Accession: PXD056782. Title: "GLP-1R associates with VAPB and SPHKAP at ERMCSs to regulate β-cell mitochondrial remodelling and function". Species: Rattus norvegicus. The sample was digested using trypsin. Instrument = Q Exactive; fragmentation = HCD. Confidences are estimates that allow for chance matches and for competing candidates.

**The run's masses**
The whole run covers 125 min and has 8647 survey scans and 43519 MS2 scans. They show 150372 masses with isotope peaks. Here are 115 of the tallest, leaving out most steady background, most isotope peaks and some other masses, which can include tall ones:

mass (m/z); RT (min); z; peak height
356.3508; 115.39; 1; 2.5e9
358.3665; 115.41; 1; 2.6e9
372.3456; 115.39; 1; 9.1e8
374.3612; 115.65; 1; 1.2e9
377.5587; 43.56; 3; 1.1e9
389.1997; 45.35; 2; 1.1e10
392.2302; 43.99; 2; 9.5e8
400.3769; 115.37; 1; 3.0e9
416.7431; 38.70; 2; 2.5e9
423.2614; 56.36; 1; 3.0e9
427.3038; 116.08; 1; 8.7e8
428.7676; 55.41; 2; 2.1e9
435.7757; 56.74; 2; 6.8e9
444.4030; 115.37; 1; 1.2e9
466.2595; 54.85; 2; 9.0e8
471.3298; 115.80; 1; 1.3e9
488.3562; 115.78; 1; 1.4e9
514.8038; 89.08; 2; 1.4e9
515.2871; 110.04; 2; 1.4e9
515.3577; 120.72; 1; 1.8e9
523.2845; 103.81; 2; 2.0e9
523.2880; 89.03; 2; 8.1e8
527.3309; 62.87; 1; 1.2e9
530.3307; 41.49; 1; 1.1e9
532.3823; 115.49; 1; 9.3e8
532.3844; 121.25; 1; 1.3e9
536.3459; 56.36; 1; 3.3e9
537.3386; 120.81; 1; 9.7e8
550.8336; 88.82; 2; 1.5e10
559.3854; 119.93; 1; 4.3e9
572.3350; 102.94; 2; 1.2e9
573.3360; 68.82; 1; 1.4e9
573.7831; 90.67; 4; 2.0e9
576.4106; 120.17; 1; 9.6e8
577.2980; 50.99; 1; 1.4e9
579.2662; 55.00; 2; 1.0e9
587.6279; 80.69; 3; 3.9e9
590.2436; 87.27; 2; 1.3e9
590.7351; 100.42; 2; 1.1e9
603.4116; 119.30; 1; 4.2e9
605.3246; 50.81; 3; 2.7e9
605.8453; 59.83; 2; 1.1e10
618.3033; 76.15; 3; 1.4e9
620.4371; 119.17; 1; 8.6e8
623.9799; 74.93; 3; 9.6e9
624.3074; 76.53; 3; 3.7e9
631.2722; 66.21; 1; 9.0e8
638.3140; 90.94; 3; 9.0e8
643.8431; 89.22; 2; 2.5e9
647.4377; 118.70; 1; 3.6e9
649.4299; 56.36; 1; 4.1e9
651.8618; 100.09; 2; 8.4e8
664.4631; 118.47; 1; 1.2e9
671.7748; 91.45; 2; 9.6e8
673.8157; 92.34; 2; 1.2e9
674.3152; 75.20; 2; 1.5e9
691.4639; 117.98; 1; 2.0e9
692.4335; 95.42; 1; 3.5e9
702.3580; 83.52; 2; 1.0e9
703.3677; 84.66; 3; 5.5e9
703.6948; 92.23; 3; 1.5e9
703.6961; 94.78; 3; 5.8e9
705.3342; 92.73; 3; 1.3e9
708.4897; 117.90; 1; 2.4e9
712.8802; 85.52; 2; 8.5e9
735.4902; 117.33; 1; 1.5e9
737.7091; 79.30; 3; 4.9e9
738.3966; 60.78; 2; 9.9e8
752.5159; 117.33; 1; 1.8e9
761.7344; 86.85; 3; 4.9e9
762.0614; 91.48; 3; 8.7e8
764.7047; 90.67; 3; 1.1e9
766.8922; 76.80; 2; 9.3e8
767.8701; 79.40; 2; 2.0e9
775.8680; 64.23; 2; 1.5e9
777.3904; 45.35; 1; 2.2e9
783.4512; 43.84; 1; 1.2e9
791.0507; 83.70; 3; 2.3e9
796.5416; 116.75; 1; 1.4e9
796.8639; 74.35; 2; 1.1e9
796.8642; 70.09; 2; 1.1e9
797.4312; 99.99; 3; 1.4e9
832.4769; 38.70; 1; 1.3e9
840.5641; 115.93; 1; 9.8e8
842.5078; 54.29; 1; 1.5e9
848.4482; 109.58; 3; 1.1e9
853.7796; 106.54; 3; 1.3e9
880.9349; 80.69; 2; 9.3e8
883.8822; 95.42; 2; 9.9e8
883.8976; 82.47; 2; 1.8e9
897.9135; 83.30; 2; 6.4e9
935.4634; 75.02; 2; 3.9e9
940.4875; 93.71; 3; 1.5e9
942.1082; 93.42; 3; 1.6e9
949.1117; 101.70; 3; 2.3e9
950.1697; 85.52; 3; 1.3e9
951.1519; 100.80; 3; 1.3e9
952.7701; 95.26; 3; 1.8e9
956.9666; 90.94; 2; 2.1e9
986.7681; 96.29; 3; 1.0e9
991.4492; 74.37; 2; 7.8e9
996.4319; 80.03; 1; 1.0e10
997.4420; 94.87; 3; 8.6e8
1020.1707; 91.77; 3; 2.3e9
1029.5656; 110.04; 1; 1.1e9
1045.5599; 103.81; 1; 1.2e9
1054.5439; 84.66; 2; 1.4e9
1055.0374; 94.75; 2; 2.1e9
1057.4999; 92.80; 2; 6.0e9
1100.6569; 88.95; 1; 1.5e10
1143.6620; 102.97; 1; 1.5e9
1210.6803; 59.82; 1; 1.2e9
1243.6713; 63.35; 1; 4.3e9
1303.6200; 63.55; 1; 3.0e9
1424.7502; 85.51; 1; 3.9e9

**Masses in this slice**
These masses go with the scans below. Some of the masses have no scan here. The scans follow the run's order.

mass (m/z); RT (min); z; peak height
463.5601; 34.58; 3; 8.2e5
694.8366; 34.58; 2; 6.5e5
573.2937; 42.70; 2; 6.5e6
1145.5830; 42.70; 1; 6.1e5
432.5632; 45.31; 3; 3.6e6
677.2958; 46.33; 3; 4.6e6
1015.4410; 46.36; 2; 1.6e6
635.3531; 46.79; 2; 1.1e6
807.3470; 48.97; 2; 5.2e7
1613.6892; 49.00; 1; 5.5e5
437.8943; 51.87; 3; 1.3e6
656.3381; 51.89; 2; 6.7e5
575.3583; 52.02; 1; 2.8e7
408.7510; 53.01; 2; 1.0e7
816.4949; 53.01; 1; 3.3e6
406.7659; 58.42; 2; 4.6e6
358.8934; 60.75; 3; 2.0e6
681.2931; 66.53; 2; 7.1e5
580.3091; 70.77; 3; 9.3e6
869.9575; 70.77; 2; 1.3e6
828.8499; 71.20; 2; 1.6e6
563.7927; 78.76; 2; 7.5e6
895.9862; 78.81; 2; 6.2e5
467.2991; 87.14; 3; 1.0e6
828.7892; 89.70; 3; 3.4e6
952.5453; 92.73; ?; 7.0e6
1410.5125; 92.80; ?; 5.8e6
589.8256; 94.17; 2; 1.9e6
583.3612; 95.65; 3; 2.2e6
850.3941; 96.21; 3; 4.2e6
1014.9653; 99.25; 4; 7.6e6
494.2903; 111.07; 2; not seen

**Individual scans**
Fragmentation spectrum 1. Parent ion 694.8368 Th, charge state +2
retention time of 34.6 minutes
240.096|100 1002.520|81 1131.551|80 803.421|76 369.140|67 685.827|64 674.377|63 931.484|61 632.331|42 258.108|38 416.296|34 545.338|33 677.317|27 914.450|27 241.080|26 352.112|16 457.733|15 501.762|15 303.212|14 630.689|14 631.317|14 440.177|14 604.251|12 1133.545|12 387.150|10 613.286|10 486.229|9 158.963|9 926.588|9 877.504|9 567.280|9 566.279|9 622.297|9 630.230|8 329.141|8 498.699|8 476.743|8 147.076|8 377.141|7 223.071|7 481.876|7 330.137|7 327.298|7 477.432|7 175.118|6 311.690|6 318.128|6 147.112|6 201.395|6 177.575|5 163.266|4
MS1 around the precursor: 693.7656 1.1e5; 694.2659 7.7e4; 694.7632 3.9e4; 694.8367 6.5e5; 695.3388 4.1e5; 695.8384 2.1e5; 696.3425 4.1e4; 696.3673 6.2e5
Explained peaks: 147.11 y1 | 240.10 b2-H2O | 241.08 b2-NH3 | 258.11 b2 | 303.21 y2 | 329.14 int QEA | 369.14 b3-H2O | 387.15 b3 | 416.30 y3 | 440.18 b4-H2O | 457.73 y7-NH3 2+ | 501.76 y8 2+ | 545.34 y4 | 566.28 y9 2+ | 674.38 y5 | 685.83 p-H2O 2+ | 803.42 y6 | 914.45 y7-NH3 | 931.48 y7 | 1002.52 y8 | 1131.55 y9
Interpretation: EQEAQEEELRK
Confidence in the match: 0.99

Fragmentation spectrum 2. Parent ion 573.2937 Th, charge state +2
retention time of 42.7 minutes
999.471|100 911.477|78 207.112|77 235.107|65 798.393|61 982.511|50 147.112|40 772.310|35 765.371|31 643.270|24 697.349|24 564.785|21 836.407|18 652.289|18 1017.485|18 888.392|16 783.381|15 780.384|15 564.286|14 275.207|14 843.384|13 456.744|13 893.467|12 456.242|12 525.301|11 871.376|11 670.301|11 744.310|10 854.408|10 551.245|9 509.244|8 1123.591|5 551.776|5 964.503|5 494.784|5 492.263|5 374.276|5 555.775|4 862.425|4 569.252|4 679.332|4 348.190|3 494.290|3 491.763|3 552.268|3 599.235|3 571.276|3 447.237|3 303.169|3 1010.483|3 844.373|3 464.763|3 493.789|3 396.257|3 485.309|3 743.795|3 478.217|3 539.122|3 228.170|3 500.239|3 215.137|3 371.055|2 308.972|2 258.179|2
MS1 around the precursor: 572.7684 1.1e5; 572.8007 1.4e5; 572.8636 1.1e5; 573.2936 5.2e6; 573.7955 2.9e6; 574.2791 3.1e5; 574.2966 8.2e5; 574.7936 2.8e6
Explained peaks: 147.11 y1 | 207.11 a2 | 215.14 int LT | 228.17 int VK | 235.11 b2 | 258.18 y2-NH3 | 275.21 y2 | 348.19 b3 | 374.28 y3 | 447.24 y8-H2O 2+ | 456.24 y8 2+ | 456.74 y8 2+ isotope | 491.76 y9 2+ | 500.24 b9 2+ | 525.30 y4 | 564.29 p-H2O 2+ | 679.33 y6-H2O | 697.35 y6 | 744.31 a7 | 772.31 b7 | 780.38 y7-H2O | 798.39 y7 | 843.38 a8 | 871.38 b8 | 893.47 y8-H2O | 911.48 y8 | 964.50 y9-H2O | 982.51 y9 | 999.47 b9
Interpretation: YALTGDEVKK plus a sodium ion in place of a proton (+21.982 Da), site not determined
Confidence in the match: 0.90

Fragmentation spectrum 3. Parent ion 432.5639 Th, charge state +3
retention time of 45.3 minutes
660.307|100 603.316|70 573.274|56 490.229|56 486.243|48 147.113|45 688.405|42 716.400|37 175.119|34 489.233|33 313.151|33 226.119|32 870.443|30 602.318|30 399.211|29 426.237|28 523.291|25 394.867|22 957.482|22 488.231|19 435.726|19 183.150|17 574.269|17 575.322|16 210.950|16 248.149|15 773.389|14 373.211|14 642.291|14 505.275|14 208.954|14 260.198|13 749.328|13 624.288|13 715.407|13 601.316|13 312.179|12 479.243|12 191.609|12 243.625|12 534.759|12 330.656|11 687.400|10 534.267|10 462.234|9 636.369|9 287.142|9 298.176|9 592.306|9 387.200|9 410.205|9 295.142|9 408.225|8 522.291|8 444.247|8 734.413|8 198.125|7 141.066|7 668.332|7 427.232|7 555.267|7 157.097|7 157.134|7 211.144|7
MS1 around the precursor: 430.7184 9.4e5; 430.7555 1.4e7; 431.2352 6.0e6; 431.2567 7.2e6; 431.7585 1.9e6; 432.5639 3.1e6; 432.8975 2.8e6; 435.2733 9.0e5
Explained peaks: 175.12 y1 | 183.15 a2 | 198.13 int PQ-CO | 211.14 b2 | 226.12 int PQ | 243.63 y4 2+ | 287.14 y5 2+ | 295.14 int PQS-H2O | 298.18 int SPL | 312.18 y2 | 313.15 int PQS | 330.66 y6 2+ | 387.20 y7 2+ | 394.87 y11 3+ | 399.21 y3 | 408.23 b4-H2O | 410.21 int PQSP | 426.24 b4 | 435.73 y8 2+ | 479.24 y9 2+ | 486.24 y4 | 505.28 b5-H2O | 523.29 b5 | 534.27 y10-H2O 2+ | 534.76 y10-NH3 2+ | 555.27 y5-H2O | 573.27 y5 | 636.37 b6 | 642.29 y6-H2O | 660.31 y6 | 773.39 y7 | 870.44 y8 | 957.48 y9
Interpretation: LPQSPLSSSSHR
Confidence in the match: 0.99

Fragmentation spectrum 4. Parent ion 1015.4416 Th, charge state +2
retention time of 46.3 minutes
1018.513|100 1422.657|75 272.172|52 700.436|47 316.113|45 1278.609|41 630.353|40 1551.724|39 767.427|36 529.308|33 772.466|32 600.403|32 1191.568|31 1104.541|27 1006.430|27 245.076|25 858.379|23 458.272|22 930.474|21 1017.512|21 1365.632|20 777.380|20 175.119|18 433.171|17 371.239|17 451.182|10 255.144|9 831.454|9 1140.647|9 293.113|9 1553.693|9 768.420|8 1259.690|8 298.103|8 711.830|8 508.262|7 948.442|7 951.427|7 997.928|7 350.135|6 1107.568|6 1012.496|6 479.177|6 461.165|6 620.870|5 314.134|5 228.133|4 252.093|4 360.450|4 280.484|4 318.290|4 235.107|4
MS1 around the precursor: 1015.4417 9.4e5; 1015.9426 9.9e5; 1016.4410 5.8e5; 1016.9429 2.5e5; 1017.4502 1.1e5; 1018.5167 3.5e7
Explained peaks: 175.12 y1 | 235.11 int AY | 245.08 b2 | 255.14 y2-NH3 | 272.17 y2 | 293.11 int YE | 298.10 b3-H2O | 316.11 b3 | 350.14 int DAY | 371.24 y3 | 451.18 a4 | 458.27 y4 | 461.17 b4-H2O | 479.18 b4 | 529.31 y5 | 630.35 y6 | 711.83 y14 2+ | 930.47 y8 | 1006.43 p-H2O 2+ | 1017.51 y9 | 1104.54 y10 | 1191.57 y11 | 1278.61 y12 | 1365.63 y13 | 1422.66 y14 | 1551.72 y15
Interpretation: EDAYEGSSSSSYHTASVPR
Confidence in the match: 0.99

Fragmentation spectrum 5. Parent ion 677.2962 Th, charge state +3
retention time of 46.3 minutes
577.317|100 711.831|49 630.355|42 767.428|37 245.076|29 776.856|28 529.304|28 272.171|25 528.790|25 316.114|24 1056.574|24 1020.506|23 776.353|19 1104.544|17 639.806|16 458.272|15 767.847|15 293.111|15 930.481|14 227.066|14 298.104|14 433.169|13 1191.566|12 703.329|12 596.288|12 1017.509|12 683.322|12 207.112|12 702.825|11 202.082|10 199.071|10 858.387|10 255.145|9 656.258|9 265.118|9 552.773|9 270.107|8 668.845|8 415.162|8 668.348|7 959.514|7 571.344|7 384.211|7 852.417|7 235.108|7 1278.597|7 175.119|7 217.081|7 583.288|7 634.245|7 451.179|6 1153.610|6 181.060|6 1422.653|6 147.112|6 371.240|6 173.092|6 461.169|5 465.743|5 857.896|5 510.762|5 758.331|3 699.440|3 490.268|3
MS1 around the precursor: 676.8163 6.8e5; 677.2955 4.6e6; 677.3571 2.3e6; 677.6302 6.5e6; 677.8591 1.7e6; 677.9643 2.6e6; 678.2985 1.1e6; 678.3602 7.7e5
The same neutral mass as scan 4, in a different charge state and at about the same time. Recurring here: scan 4's y6, y8, y9, y10, y11, y12, y14 and y14 2+.
Explained peaks: 173.09 int TA | 175.12 y1 | 207.11 int AY-CO | 217.08 a2 | 227.07 b2-H2O | 235.11 int AY | 245.08 b2 | 255.15 y2-NH3 | 265.12 int YE-CO | 272.17 y2 | 293.11 int YE | 298.10 b3-H2O | 316.11 b3 | 371.24 y3 | 384.21 y7 2+ | 458.27 y4 | 461.17 b4-H2O | 465.74 y8 2+ | 529.30 y5 | 552.77 y10 2+ | 596.29 y11 2+ | 630.36 y6 | 639.81 y12 2+ | 683.32 y13 2+ | 702.83 y14-H2O 2+ | 703.33 y14-NH3 2+ | 711.83 y14 2+ | 767.85 y15-NH3 2+ | 776.35 y15 2+ | 776.86 y15 2+ isotope | 857.90 y16 2+ | 930.48 y8 | 1017.51 y9 | 1104.54 y10 | 1191.57 y11 | 1278.60 y12 | 1422.65 y14
Interpretation: EDAYEGSSSSSYHTASVPR
Confidence in the match: 0.99

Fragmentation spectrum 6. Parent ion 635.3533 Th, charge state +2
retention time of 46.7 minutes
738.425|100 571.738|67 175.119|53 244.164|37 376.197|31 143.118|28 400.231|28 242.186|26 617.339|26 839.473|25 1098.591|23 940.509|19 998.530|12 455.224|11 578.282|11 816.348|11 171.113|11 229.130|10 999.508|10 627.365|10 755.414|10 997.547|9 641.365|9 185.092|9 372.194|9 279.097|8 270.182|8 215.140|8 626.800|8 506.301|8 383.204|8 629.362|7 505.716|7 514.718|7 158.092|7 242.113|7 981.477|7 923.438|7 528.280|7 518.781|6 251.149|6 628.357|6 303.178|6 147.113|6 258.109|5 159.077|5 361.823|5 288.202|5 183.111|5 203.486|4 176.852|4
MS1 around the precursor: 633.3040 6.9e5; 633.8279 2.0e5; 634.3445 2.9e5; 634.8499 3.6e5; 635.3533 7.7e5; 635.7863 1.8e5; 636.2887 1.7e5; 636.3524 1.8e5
Explained peaks: 143.12 a2 | 158.09 y1-NH3 | 159.08 int TG | 171.11 b2 | 175.12 y1 | 244.16 a3 | 303.18 y2 | 383.20 y3-NH3 | 400.23 y3 | 528.28 y4 | 641.37 y5 | 738.43 y6 | 839.47 y7 | 940.51 y8 | 997.55 y9 | 1098.59 y10
Interpretation: AVTGTTPIQPQR isolated at M+1
Confidence in the match: 0.99

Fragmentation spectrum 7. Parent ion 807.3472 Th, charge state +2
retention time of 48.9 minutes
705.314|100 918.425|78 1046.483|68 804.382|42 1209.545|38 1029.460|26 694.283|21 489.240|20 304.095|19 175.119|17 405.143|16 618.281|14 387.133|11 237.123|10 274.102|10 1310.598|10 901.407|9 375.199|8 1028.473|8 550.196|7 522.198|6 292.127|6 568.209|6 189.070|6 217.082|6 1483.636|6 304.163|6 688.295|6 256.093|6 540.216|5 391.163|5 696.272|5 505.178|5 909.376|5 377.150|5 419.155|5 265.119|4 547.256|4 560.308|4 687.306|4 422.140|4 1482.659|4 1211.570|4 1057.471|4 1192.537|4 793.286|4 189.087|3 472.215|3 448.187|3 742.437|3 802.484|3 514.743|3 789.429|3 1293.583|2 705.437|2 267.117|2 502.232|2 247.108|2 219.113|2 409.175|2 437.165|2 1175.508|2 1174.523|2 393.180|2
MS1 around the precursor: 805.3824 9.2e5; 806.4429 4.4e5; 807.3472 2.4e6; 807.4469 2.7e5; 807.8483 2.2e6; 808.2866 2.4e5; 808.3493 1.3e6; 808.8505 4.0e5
Explained peaks: 175.12 y1 | 189.07 b2 | 189.09 int DT-CO | 217.08 int DT | 237.12 int TY-CO | 247.11 int TY-H2O | 256.09 int GDT-H2O | 265.12 int TY | 274.10 int GDT | 292.13 int YQ | 304.10 b3 | 304.16 y2 | 375.20 y3 | 377.15 a4 | 387.13 b4-H2O | 405.14 b4 | 437.17 int GDTY | 472.22 y4-NH3 | 489.24 y4 | 514.74 y9-H2O 2+ | 550.20 b5-H2O | 568.21 b5 | 618.28 y5 | 687.31 y6-H2O | 688.30 y6-NH3 | 705.31 y6 | 793.29 b7-NH3 | 804.38 y7 | 901.41 y8-NH3 | 909.38 b8 | 918.43 y8 | 1028.47 y9-H2O | 1029.46 y9-NH3 | 1046.48 y9 | 1209.55 y10 | 1310.60 y11
Interpretation: MGDTYQNVSENAER
Confidence in the match: 0.99

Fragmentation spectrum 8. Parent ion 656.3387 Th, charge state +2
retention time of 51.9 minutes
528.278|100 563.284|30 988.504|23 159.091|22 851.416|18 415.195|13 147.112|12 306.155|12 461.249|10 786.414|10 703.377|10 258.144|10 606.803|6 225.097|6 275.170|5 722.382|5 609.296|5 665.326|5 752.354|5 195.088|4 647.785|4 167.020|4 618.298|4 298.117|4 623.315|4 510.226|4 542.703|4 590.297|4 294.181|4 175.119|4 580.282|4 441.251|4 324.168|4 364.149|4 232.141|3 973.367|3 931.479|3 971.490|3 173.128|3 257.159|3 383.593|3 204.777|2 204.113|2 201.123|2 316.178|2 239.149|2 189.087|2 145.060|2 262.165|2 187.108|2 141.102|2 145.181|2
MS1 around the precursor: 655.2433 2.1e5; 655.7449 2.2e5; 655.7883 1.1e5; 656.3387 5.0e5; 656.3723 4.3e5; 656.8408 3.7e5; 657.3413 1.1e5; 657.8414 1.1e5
Explained peaks: 147.11 y1 | 159.09 immonium W | 187.11 b2 | 195.09 int HG | 225.10 int SH | 257.16 y2-H2O | 258.14 y2-NH3 | 275.17 y2 | 306.16 b3-H2O | 324.17 b3 | 461.25 y3 | 510.23 b5 | 528.28 int VLEW | 563.28 y9 2+ | 590.30 y4 | 606.80 y10 2+ | 609.30 b6 | 703.38 y5 | 722.38 b7 | 851.42 b8 | 931.48 y7 | 971.49 y8-NH3 | 988.50 y8
Interpretation: VSHGEVLEWQK
Confidence in the match: 0.99

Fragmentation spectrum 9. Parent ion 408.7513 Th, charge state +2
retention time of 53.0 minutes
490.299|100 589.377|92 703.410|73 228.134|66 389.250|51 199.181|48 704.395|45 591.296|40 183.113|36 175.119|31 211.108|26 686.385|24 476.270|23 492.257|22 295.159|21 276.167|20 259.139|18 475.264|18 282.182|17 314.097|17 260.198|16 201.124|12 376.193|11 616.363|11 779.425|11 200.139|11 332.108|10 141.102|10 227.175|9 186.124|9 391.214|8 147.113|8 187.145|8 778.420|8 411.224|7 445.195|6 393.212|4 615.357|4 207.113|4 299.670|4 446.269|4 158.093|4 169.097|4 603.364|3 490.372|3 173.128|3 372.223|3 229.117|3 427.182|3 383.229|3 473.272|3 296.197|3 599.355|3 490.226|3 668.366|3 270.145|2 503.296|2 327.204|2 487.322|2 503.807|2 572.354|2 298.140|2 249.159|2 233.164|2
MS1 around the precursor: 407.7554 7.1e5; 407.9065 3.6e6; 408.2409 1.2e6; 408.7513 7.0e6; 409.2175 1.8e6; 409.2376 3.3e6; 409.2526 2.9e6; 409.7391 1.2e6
Explained peaks: 158.09 y1-NH3 | 173.13 int VT-CO | 175.12 y1 | 183.11 int VT-H2O | 200.14 a2 | 201.12 int VT | 211.11 b2-NH3 | 228.13 b2 | 259.14 y2-NH3 | 276.17 y2 | 327.20 b3 | 372.22 y3-NH3 | 389.25 y3 | 411.22 b4-NH3 | 473.27 y4-NH3 | 490.30 y4 | 686.39 y6-NH3 | 703.41 y6
Interpretation: LNVTITR
Confidence in the match: 0.99

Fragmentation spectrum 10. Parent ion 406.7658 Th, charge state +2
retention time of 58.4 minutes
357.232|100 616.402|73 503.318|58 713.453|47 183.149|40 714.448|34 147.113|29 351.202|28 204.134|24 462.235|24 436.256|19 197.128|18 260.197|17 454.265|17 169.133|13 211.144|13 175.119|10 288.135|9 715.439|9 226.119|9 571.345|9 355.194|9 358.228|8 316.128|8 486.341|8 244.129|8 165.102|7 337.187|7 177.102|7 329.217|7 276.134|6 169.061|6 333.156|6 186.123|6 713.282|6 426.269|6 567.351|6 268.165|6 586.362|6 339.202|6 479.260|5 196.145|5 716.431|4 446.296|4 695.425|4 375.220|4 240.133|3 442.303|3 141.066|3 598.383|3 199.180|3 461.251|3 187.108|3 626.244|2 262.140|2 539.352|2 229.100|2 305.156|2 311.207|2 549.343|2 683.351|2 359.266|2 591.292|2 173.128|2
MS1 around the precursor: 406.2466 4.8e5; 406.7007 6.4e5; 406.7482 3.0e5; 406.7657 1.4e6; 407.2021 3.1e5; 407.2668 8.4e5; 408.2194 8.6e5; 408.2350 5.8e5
Explained peaks: 147.11 y1 | 169.13 a2 | 183.15 int PL-CO | 187.11 int SV | 197.13 b2 | 211.14 int PL | 226.12 int GSV-H2O | 244.13 int GSV | 260.20 y2 | 268.17 int PLG | 355.19 int PLGS | 357.23 y7 2+ | 359.27 y3 | 426.27 a5 | 436.26 b5-H2O | 446.30 y4 | 454.27 b5 | 503.32 y5 | 567.35 int PLGSVI | 616.40 y6 | 713.45 y7
Interpretation: VPLGSVIK
Confidence in the match: 0.99

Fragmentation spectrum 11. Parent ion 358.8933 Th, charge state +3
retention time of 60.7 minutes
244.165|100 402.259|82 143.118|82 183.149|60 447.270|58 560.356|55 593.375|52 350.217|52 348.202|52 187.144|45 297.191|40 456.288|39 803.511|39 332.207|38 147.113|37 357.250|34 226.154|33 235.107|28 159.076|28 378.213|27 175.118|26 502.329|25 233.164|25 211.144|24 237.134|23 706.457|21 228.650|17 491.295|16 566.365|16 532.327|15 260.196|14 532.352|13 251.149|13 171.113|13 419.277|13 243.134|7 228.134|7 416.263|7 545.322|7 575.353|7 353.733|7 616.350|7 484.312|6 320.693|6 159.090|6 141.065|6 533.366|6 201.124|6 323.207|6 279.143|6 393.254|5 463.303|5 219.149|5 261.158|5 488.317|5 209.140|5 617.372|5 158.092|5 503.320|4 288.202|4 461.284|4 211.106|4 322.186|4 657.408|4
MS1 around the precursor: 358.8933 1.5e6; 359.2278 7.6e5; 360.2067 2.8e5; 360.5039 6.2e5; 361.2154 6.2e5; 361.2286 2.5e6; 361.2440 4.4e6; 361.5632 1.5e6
Explained peaks: 141.07 b2-H2O | 147.11 y1 | 159.08 b2 | 226.15 y2-H2O | 244.17 y2 | 297.19 y5 2+ | 348.20 int PLH | 350.22 int LHV | 353.73 y6 2+ | 357.25 y3 | 402.26 y7 2+ | 447.27 int PLHV | 461.28 int IPLH | 463.30 int LHVL | 560.36 int PLHVL | 593.38 y5 | 657.41 int PLHVLP | 706.46 y6 | 803.51 y7
Interpretation: TGIPLHVLPK
Confidence in the match: 0.99

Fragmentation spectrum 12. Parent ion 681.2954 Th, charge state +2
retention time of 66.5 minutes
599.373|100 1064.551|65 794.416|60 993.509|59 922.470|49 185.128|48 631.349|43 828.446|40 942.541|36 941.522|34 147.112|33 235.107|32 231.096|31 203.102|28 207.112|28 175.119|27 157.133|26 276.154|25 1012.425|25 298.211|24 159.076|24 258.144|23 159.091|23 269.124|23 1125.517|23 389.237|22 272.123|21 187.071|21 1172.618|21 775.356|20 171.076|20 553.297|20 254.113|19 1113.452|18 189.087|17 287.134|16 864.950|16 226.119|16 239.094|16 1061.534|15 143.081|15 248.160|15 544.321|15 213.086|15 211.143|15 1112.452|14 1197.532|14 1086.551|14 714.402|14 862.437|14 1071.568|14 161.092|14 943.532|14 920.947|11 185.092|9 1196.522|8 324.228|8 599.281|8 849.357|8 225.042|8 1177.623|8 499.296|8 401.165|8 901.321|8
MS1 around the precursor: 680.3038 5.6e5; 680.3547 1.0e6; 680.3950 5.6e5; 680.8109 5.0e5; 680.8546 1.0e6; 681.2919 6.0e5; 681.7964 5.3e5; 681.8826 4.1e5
Explained peaks: 147.11 y1 | 159.08 a2 | 187.07 b2 | 775.36 y6 | 901.32 b8
Interpretation: DADDAVYELNSK plus a sodium ion in place of a proton (+21.982 Da), site not determined
Confidence in the match: 0.25

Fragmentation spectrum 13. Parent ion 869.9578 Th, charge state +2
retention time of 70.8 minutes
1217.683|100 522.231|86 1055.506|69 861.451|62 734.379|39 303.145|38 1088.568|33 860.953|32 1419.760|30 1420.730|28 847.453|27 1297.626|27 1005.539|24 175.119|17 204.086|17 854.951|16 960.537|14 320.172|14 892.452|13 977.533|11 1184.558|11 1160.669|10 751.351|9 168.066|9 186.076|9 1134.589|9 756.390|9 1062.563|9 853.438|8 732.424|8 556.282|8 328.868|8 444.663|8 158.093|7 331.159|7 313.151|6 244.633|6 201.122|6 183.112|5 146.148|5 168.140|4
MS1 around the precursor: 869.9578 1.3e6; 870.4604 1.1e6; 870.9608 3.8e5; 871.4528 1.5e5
Explained peaks: 158.09 y1-NH3 | 175.12 y1 | 183.11 int SL-H2O | 201.12 int SL | 303.15 b2-NH3 | 320.17 b2 | 522.23 b4 | 734.38 y8 | 847.45 y9 | 860.95 p-H2O 2+ | 861.45 p-NH3 2+ | 892.45 b8 | 960.54 y10 | 1005.54 b9 | 1062.56 b10 | 1160.67 y12 | 1217.68 y13 | 1419.76 y15 | 1420.73 b14
Interpretation: YRSDGSLLLGASSLSGR
Confidence in the match: 0.99

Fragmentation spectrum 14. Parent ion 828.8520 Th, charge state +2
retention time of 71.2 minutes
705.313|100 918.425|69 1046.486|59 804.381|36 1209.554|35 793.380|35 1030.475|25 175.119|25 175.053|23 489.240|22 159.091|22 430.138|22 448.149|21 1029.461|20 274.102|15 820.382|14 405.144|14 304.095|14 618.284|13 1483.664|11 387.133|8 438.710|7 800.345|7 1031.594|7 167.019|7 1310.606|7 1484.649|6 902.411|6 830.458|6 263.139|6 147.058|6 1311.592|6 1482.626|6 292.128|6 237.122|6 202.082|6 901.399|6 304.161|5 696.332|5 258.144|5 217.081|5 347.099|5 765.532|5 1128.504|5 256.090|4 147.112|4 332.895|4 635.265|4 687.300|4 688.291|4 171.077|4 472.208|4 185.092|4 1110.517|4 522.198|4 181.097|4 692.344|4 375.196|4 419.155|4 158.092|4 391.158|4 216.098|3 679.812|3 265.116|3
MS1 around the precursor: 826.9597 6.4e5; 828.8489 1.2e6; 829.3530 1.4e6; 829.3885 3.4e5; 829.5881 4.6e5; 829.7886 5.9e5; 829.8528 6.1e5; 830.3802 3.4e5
Compared with scan 7, the neutral mass is about 43.01 Da heavier. Shared peaks include that scan's y4, y5, y6, y7, y8, y9, y10 and y11. Shifted by that mass: scan 7's b3 to 347.10, b4 to 448.15.
Explained peaks: 147.06 a1 | 158.09 y1-NH3 | 175.05 b1 | 175.12 y1 | 217.08 int DT | 237.12 int TY-CO | 256.09 int GDT-H2O | 265.12 int TY | 274.10 int GDT | 292.13 int YQ | 304.16 y2 | 347.10 b3 | 375.20 y3 | 430.14 b4-H2O | 448.15 b4 | 472.21 y4-NH3 | 489.24 y4 | 618.28 y5 | 687.30 y6-H2O | 688.29 y6-NH3 | 705.31 y6 | 804.38 y7 | 901.40 y8-NH3 | 918.43 y8 | 1029.46 y9-NH3 | 1046.49 y9 | 1209.55 y10 | 1310.61 y11 | 1482.63 y13
Interpretation: (+43.01)-MGDTYQNVSENAER
Confidence in the match: 0.90

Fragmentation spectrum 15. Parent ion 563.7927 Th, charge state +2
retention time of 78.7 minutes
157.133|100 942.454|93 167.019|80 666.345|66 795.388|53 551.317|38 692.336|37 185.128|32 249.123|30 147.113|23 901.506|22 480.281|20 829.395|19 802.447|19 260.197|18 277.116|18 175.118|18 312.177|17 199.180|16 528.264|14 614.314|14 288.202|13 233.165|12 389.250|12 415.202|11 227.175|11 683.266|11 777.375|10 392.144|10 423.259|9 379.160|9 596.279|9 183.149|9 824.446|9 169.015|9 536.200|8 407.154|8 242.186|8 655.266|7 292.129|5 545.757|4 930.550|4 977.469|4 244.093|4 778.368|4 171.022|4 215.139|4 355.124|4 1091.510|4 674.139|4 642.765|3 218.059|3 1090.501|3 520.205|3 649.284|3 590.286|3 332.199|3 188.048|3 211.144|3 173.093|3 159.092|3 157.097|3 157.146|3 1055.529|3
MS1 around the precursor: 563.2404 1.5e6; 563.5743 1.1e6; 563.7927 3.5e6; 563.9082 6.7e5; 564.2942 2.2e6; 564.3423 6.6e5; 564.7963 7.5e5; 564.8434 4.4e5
Explained peaks: 147.11 y1 | 157.13 a2 | 185.13 b2 | 242.19 y2-H2O | 244.09 int DAG | 249.12 int FE-CO | 260.20 y2 | 277.12 int FE | 292.13 int AGY | 332.20 b3 | 392.14 int FED | 407.15 int DAGY | 423.26 y3 | 480.28 y4 | 551.32 y5 | 666.35 y6 | 777.38 y7-H2O | 795.39 y7 | 942.45 y8 | 1055.53 y9
Interpretation: ALFEDAGYLK
Confidence in the match: 0.99

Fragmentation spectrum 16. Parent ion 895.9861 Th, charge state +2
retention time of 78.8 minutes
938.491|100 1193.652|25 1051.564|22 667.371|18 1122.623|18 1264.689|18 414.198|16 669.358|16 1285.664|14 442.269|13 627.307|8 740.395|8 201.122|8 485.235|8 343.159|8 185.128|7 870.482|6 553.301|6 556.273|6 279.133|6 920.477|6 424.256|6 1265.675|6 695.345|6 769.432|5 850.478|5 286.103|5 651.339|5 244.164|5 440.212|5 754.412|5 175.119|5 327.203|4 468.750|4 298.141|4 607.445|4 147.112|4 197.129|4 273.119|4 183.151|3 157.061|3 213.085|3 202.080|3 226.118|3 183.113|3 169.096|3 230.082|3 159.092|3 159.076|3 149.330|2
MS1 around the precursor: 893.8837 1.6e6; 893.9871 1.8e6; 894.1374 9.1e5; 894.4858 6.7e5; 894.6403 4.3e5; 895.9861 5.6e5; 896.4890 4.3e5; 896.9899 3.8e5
Explained peaks: 147.11 y1 | 185.13 b2 | 226.12 int PQ | 244.16 y2 | 327.20 y3-H2O | 343.16 int LGGD | 414.20 b5 | 424.26 y4-H2O | 442.27 y4 | 553.30 y5-NH3 | 651.34 b8-H2O | 667.37 y6 | 669.36 b8 | 740.40 b9 | 754.41 y7 | 920.48 y9-H2O | 938.49 y9 | 1051.56 y10 | 1122.62 y11 | 1193.65 y12 | 1264.69 y13
Interpretation: ALGGDLAAAIPSSPQPTPK
Confidence in the match: 0.99

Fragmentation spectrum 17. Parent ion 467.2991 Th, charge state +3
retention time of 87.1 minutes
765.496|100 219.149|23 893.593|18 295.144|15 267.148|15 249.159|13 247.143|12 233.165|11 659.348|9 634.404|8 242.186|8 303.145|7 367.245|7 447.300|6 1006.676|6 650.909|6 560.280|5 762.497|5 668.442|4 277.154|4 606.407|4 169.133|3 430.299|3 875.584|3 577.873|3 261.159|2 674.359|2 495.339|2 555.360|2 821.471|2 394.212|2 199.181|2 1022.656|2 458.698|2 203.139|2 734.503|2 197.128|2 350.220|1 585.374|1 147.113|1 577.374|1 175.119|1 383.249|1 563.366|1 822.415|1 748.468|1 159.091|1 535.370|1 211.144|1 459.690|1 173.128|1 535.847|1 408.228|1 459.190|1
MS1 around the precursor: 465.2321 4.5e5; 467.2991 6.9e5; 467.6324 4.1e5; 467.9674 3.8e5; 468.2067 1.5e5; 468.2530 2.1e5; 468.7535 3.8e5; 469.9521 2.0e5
Explained peaks: 169.13 int PV-CO | 197.13 int PV | 203.14 y2 | 211.14 int PL | 219.15 a2 | 233.17 int FL-CO | 242.19 int LK | 247.14 b2 | 261.16 int FL | 267.15 int FF-CO | 295.14 int FF | 367.25 int PLR | 383.25 y7 2+ | 394.21 b3 | 408.23 int FFL | 447.30 y8 2+ | 495.34 int KPLR | 555.36 y5 | 563.37 int PLRPV | 577.37 y10 2+ | 634.40 int PLRPVA | 650.91 y11 2+ | 668.44 y6 | 748.47 y7-NH3 | 765.50 y7 | 893.59 y8 | 1006.68 y9
Interpretation: VFFLKPLRPVAL
Confidence in the match: 0.99

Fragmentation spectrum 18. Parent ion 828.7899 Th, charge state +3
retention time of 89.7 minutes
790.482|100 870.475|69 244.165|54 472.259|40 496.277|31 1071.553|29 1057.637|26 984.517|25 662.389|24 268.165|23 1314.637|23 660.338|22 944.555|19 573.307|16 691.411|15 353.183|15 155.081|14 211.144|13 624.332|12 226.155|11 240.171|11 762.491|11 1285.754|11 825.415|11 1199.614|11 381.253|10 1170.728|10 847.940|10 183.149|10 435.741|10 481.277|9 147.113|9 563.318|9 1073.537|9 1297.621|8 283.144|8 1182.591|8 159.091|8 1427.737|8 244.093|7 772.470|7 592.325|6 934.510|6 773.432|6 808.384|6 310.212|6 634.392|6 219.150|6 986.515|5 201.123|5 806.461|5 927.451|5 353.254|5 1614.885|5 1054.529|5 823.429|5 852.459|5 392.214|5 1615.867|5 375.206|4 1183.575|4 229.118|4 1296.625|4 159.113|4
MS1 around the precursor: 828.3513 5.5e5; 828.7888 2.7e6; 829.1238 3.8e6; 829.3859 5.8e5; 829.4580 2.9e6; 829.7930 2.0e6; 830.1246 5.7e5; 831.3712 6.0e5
Explained peaks: 147.11 y1 | 155.08 int PG | 183.15 int PL-CO | 201.12 int LS | 211.14 int PL | 226.16 b2 | 229.12 int LD | 244.09 int DQ | 244.17 y2 | 268.17 int PGL | 310.21 int PLV | 353.18 int PPSA | 375.21 y3 | 381.25 int APLV | 435.74 y8 2+ | 472.26 y4 | 481.28 b5 | 496.28 int PGLLD | 563.32 int PPSAPL | 573.31 y5 | 624.33 int PGLLDQ | 660.34 y6 | 691.41 b7 | 762.49 a8 | 772.47 b8-H2O | 790.48 b8 | 847.94 y16 2+ | 852.46 y8-H2O | 870.48 y8 | 944.56 b10 | 984.52 y9 | 1054.53 y10-NH3 | 1057.64 b11 | 1071.55 y10 | 1170.73 b12 | 1182.59 y11-NH3 | 1199.61 y11 | 1285.75 b13 | 1296.63 y12-H2O | 1297.62 y12-NH3 | 1314.64 y12 | 1614.89 b16
Interpretation: KPPSAPLVPGLLDQSNPLSTPMPK
Confidence in the match: 0.99

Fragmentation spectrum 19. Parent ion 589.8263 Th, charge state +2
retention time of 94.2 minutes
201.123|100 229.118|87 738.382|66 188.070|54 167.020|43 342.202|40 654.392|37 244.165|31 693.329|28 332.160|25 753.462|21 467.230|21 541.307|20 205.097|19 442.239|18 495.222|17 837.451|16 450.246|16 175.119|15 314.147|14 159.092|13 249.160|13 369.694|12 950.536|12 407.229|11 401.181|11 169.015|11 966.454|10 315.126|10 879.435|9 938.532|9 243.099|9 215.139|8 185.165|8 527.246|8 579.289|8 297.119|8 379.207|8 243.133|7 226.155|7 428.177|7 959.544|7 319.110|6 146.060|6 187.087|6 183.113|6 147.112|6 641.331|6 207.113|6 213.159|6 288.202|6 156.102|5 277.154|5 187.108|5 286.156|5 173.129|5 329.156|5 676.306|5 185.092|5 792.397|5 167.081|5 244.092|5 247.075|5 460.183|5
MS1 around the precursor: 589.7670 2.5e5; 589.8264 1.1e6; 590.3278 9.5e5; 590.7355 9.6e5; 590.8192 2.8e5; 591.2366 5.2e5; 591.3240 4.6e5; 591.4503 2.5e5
Explained peaks: 147.11 y1 | 201.12 a2 | 226.16 y2-H2O | 229.12 b2 | 244.17 y2 | 314.15 int PSF-H2O | 332.16 int PSF | 342.20 b3 | 369.69 y6 2+ | 407.23 y3 | 495.22 int PSFY | 641.33 y5 | 738.38 y6 | 837.45 y7 | 950.54 y8
Interpretation: DILVPSFYPK
Confidence in the match: 0.99

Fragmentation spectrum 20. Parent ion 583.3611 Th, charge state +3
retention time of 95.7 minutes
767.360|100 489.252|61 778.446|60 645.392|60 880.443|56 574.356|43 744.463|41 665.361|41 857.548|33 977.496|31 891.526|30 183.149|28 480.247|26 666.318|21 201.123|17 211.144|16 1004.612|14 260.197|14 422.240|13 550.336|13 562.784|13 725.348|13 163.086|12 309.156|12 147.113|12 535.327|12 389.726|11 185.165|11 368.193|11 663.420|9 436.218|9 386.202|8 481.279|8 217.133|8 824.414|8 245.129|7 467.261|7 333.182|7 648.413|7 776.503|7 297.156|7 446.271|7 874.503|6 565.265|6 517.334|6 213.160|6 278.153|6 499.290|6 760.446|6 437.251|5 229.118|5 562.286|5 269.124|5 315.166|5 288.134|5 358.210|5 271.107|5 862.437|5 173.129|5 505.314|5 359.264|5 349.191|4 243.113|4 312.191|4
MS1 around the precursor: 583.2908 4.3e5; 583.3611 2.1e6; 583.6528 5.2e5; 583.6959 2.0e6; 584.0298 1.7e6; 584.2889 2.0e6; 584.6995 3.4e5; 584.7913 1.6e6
Explained peaks: 147.11 y1 | 185.17 int LV-CO | 201.12 a2 | 213.16 int LV | 229.12 b2 | 260.20 y2 | 309.16 int PPN | 315.17 int GGTV | 333.18 b6 2+ | 359.26 y3 | 389.73 b7 2+ | 422.24 int PPNL | 437.25 int KPPN | 446.27 b8 2+ | 517.33 y5 | 535.33 int PPNLL | 574.36 y6 | 645.39 y7 | 665.36 b6 | 744.46 y8 | 778.45 b7 | 857.55 y9 | 874.50 b8-NH3 | 891.53 b8 | 1004.61 b9
Interpretation: DLKPPNLLLVAGGTVLK
Confidence in the match: 0.99

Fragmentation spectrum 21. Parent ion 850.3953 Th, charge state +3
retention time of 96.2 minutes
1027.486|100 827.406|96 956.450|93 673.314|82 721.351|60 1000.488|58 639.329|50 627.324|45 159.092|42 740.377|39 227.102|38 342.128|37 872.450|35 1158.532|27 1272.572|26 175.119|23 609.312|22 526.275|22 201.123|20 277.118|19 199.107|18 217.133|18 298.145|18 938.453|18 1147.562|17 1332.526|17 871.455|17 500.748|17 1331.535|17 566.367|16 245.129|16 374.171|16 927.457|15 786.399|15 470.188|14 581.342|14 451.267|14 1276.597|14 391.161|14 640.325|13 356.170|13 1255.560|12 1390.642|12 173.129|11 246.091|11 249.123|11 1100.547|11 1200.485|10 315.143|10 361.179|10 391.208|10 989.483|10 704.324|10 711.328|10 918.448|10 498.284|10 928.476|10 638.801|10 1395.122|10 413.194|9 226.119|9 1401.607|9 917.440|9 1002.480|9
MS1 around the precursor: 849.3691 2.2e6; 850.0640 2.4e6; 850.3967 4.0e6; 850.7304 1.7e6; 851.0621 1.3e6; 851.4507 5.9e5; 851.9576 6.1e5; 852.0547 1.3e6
Explained peaks: 175.12 y1 | 199.11 int TP | 217.13 int PF-CO | 245.13 int PF | 246.09 int NM | 249.12 int FE-CO | 277.12 int FE | 356.17 b3 | 374.17 int PFE | 391.16 int FEN | 413.19 b4 | 451.27 y3 | 498.28 a5 | 500.75 b9 2+ | 526.28 b5 | 609.31 b6-H2O | 627.32 b6 | 638.80 b11 2+ | 639.33 y5 | 740.38 y6 | 827.41 y7 | 871.46 b8 | 956.45 y8 | 1000.49 b9 | 1027.49 y9 | 1147.56 b10 | 1158.53 y10 | 1272.57 y11 | 1276.60 b11 | 1390.64 b12 | 1401.61 y12
Interpretation: FAHGITPFEFENMAESTGMYLR isolated at M+1
Confidence in the match: 0.99

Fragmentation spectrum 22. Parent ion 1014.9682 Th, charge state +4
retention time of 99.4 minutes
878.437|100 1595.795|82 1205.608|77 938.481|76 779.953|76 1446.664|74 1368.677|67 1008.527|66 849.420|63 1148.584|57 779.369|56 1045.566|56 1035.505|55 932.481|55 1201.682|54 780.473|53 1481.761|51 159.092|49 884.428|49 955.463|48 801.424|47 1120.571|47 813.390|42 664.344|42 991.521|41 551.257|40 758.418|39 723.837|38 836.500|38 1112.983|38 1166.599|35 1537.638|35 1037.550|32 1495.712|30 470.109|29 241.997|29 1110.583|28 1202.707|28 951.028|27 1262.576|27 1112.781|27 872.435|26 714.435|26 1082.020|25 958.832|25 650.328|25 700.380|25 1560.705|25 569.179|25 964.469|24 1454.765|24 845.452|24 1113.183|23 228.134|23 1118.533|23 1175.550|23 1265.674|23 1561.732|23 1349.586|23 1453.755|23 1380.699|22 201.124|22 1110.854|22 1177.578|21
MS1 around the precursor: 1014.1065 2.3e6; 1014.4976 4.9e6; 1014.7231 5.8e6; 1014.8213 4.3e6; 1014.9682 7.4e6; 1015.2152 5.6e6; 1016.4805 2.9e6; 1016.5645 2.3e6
Explained peaks: nothing assigned
Interpretation: not identified

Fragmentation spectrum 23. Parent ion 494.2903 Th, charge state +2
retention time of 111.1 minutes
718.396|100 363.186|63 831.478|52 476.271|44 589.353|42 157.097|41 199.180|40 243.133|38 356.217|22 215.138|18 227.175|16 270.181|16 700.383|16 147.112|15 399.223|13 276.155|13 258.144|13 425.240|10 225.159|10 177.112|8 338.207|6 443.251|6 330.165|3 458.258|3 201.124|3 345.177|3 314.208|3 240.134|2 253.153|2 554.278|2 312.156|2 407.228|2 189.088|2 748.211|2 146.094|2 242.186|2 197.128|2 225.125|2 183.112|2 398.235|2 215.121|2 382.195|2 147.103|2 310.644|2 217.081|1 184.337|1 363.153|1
Explained peaks: 147.11 y1 | 157.10 b1 | 183.11 int LS-H2O | 189.09 int SE-CO | 199.18 int IL-CO | 201.12 int LS | 215.14 int IE-CO | 217.08 int SE | 225.13 int IE-H2O | 227.18 int IL | 242.19 a2 | 243.13 int IE | 258.14 y2-H2O | 270.18 b2 | 276.16 y2 | 312.16 int LSE-H2O | 314.21 int ILS | 330.17 int LSE | 338.21 int IEI-H2O | 345.18 y3-H2O | 356.22 int IEI | 363.19 y3 | 399.22 b3 | 443.25 int EILS | 458.26 y4-H2O | 476.27 y4 | 589.35 y5 | 700.38 y6-H2O | 718.40 y6 | 831.48 y7
Interpretation: (+43.01)-LIEILSEK
Confidence in the match: 0.90

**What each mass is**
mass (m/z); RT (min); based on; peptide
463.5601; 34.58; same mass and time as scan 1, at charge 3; EQEAQEEELRK
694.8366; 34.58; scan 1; EQEAQEEELRK
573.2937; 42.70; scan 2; YALTGDEVKK and a sodium ion in place of a proton (+21.982 Da), position not fixed by the fragments
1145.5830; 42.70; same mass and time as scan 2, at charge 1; YALTGDEVKK + a sodium ion in place of a proton (+21.982 Da) (site open)
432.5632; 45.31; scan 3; LPQSPLSSSSHR
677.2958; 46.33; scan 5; EDAYEGSSSSSYHTASVPR
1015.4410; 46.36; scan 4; EDAYEGSSSSSYHTASVPR
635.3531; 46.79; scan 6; AVTGTTPIQPQR isolated at M+1
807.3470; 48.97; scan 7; MGDTYQNVSENAER
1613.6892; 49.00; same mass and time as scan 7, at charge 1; MGDTYQNVSENAER
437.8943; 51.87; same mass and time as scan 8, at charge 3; VSHGEVLEWQK
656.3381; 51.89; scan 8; VSHGEVLEWQK
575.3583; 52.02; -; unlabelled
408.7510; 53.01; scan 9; LNVTITR
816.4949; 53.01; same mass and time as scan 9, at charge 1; LNVTITR
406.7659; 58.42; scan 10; VPLGSVIK
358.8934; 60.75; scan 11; TGIPLHVLPK
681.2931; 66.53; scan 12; DADDAVYELNSK plus a sodium ion in place of a proton (+21.982 Da), site not determined (only a guess)
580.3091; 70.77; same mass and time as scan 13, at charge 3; YRSDGSLLLGASSLSGR
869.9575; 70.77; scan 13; YRSDGSLLLGASSLSGR
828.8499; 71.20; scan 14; (+43.01)-MGDTYQNVSENAER
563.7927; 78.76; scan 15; ALFEDAGYLK
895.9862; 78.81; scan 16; ALGGDLAAAIPSSPQPTPK
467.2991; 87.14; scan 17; VFFLKPLRPVAL
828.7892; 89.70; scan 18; KPPSAPLVPGLLDQSNPLSTPMPK
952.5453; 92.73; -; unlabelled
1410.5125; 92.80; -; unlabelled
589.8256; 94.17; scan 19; DILVPSFYPK
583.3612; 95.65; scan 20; DLKPPNLLLVAGGTVLK
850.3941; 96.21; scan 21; FAHGITPFEFENMAESTGMYLR isolated at M+1
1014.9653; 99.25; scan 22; unlabelled
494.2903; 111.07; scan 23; (+43.01)-LIEILSEK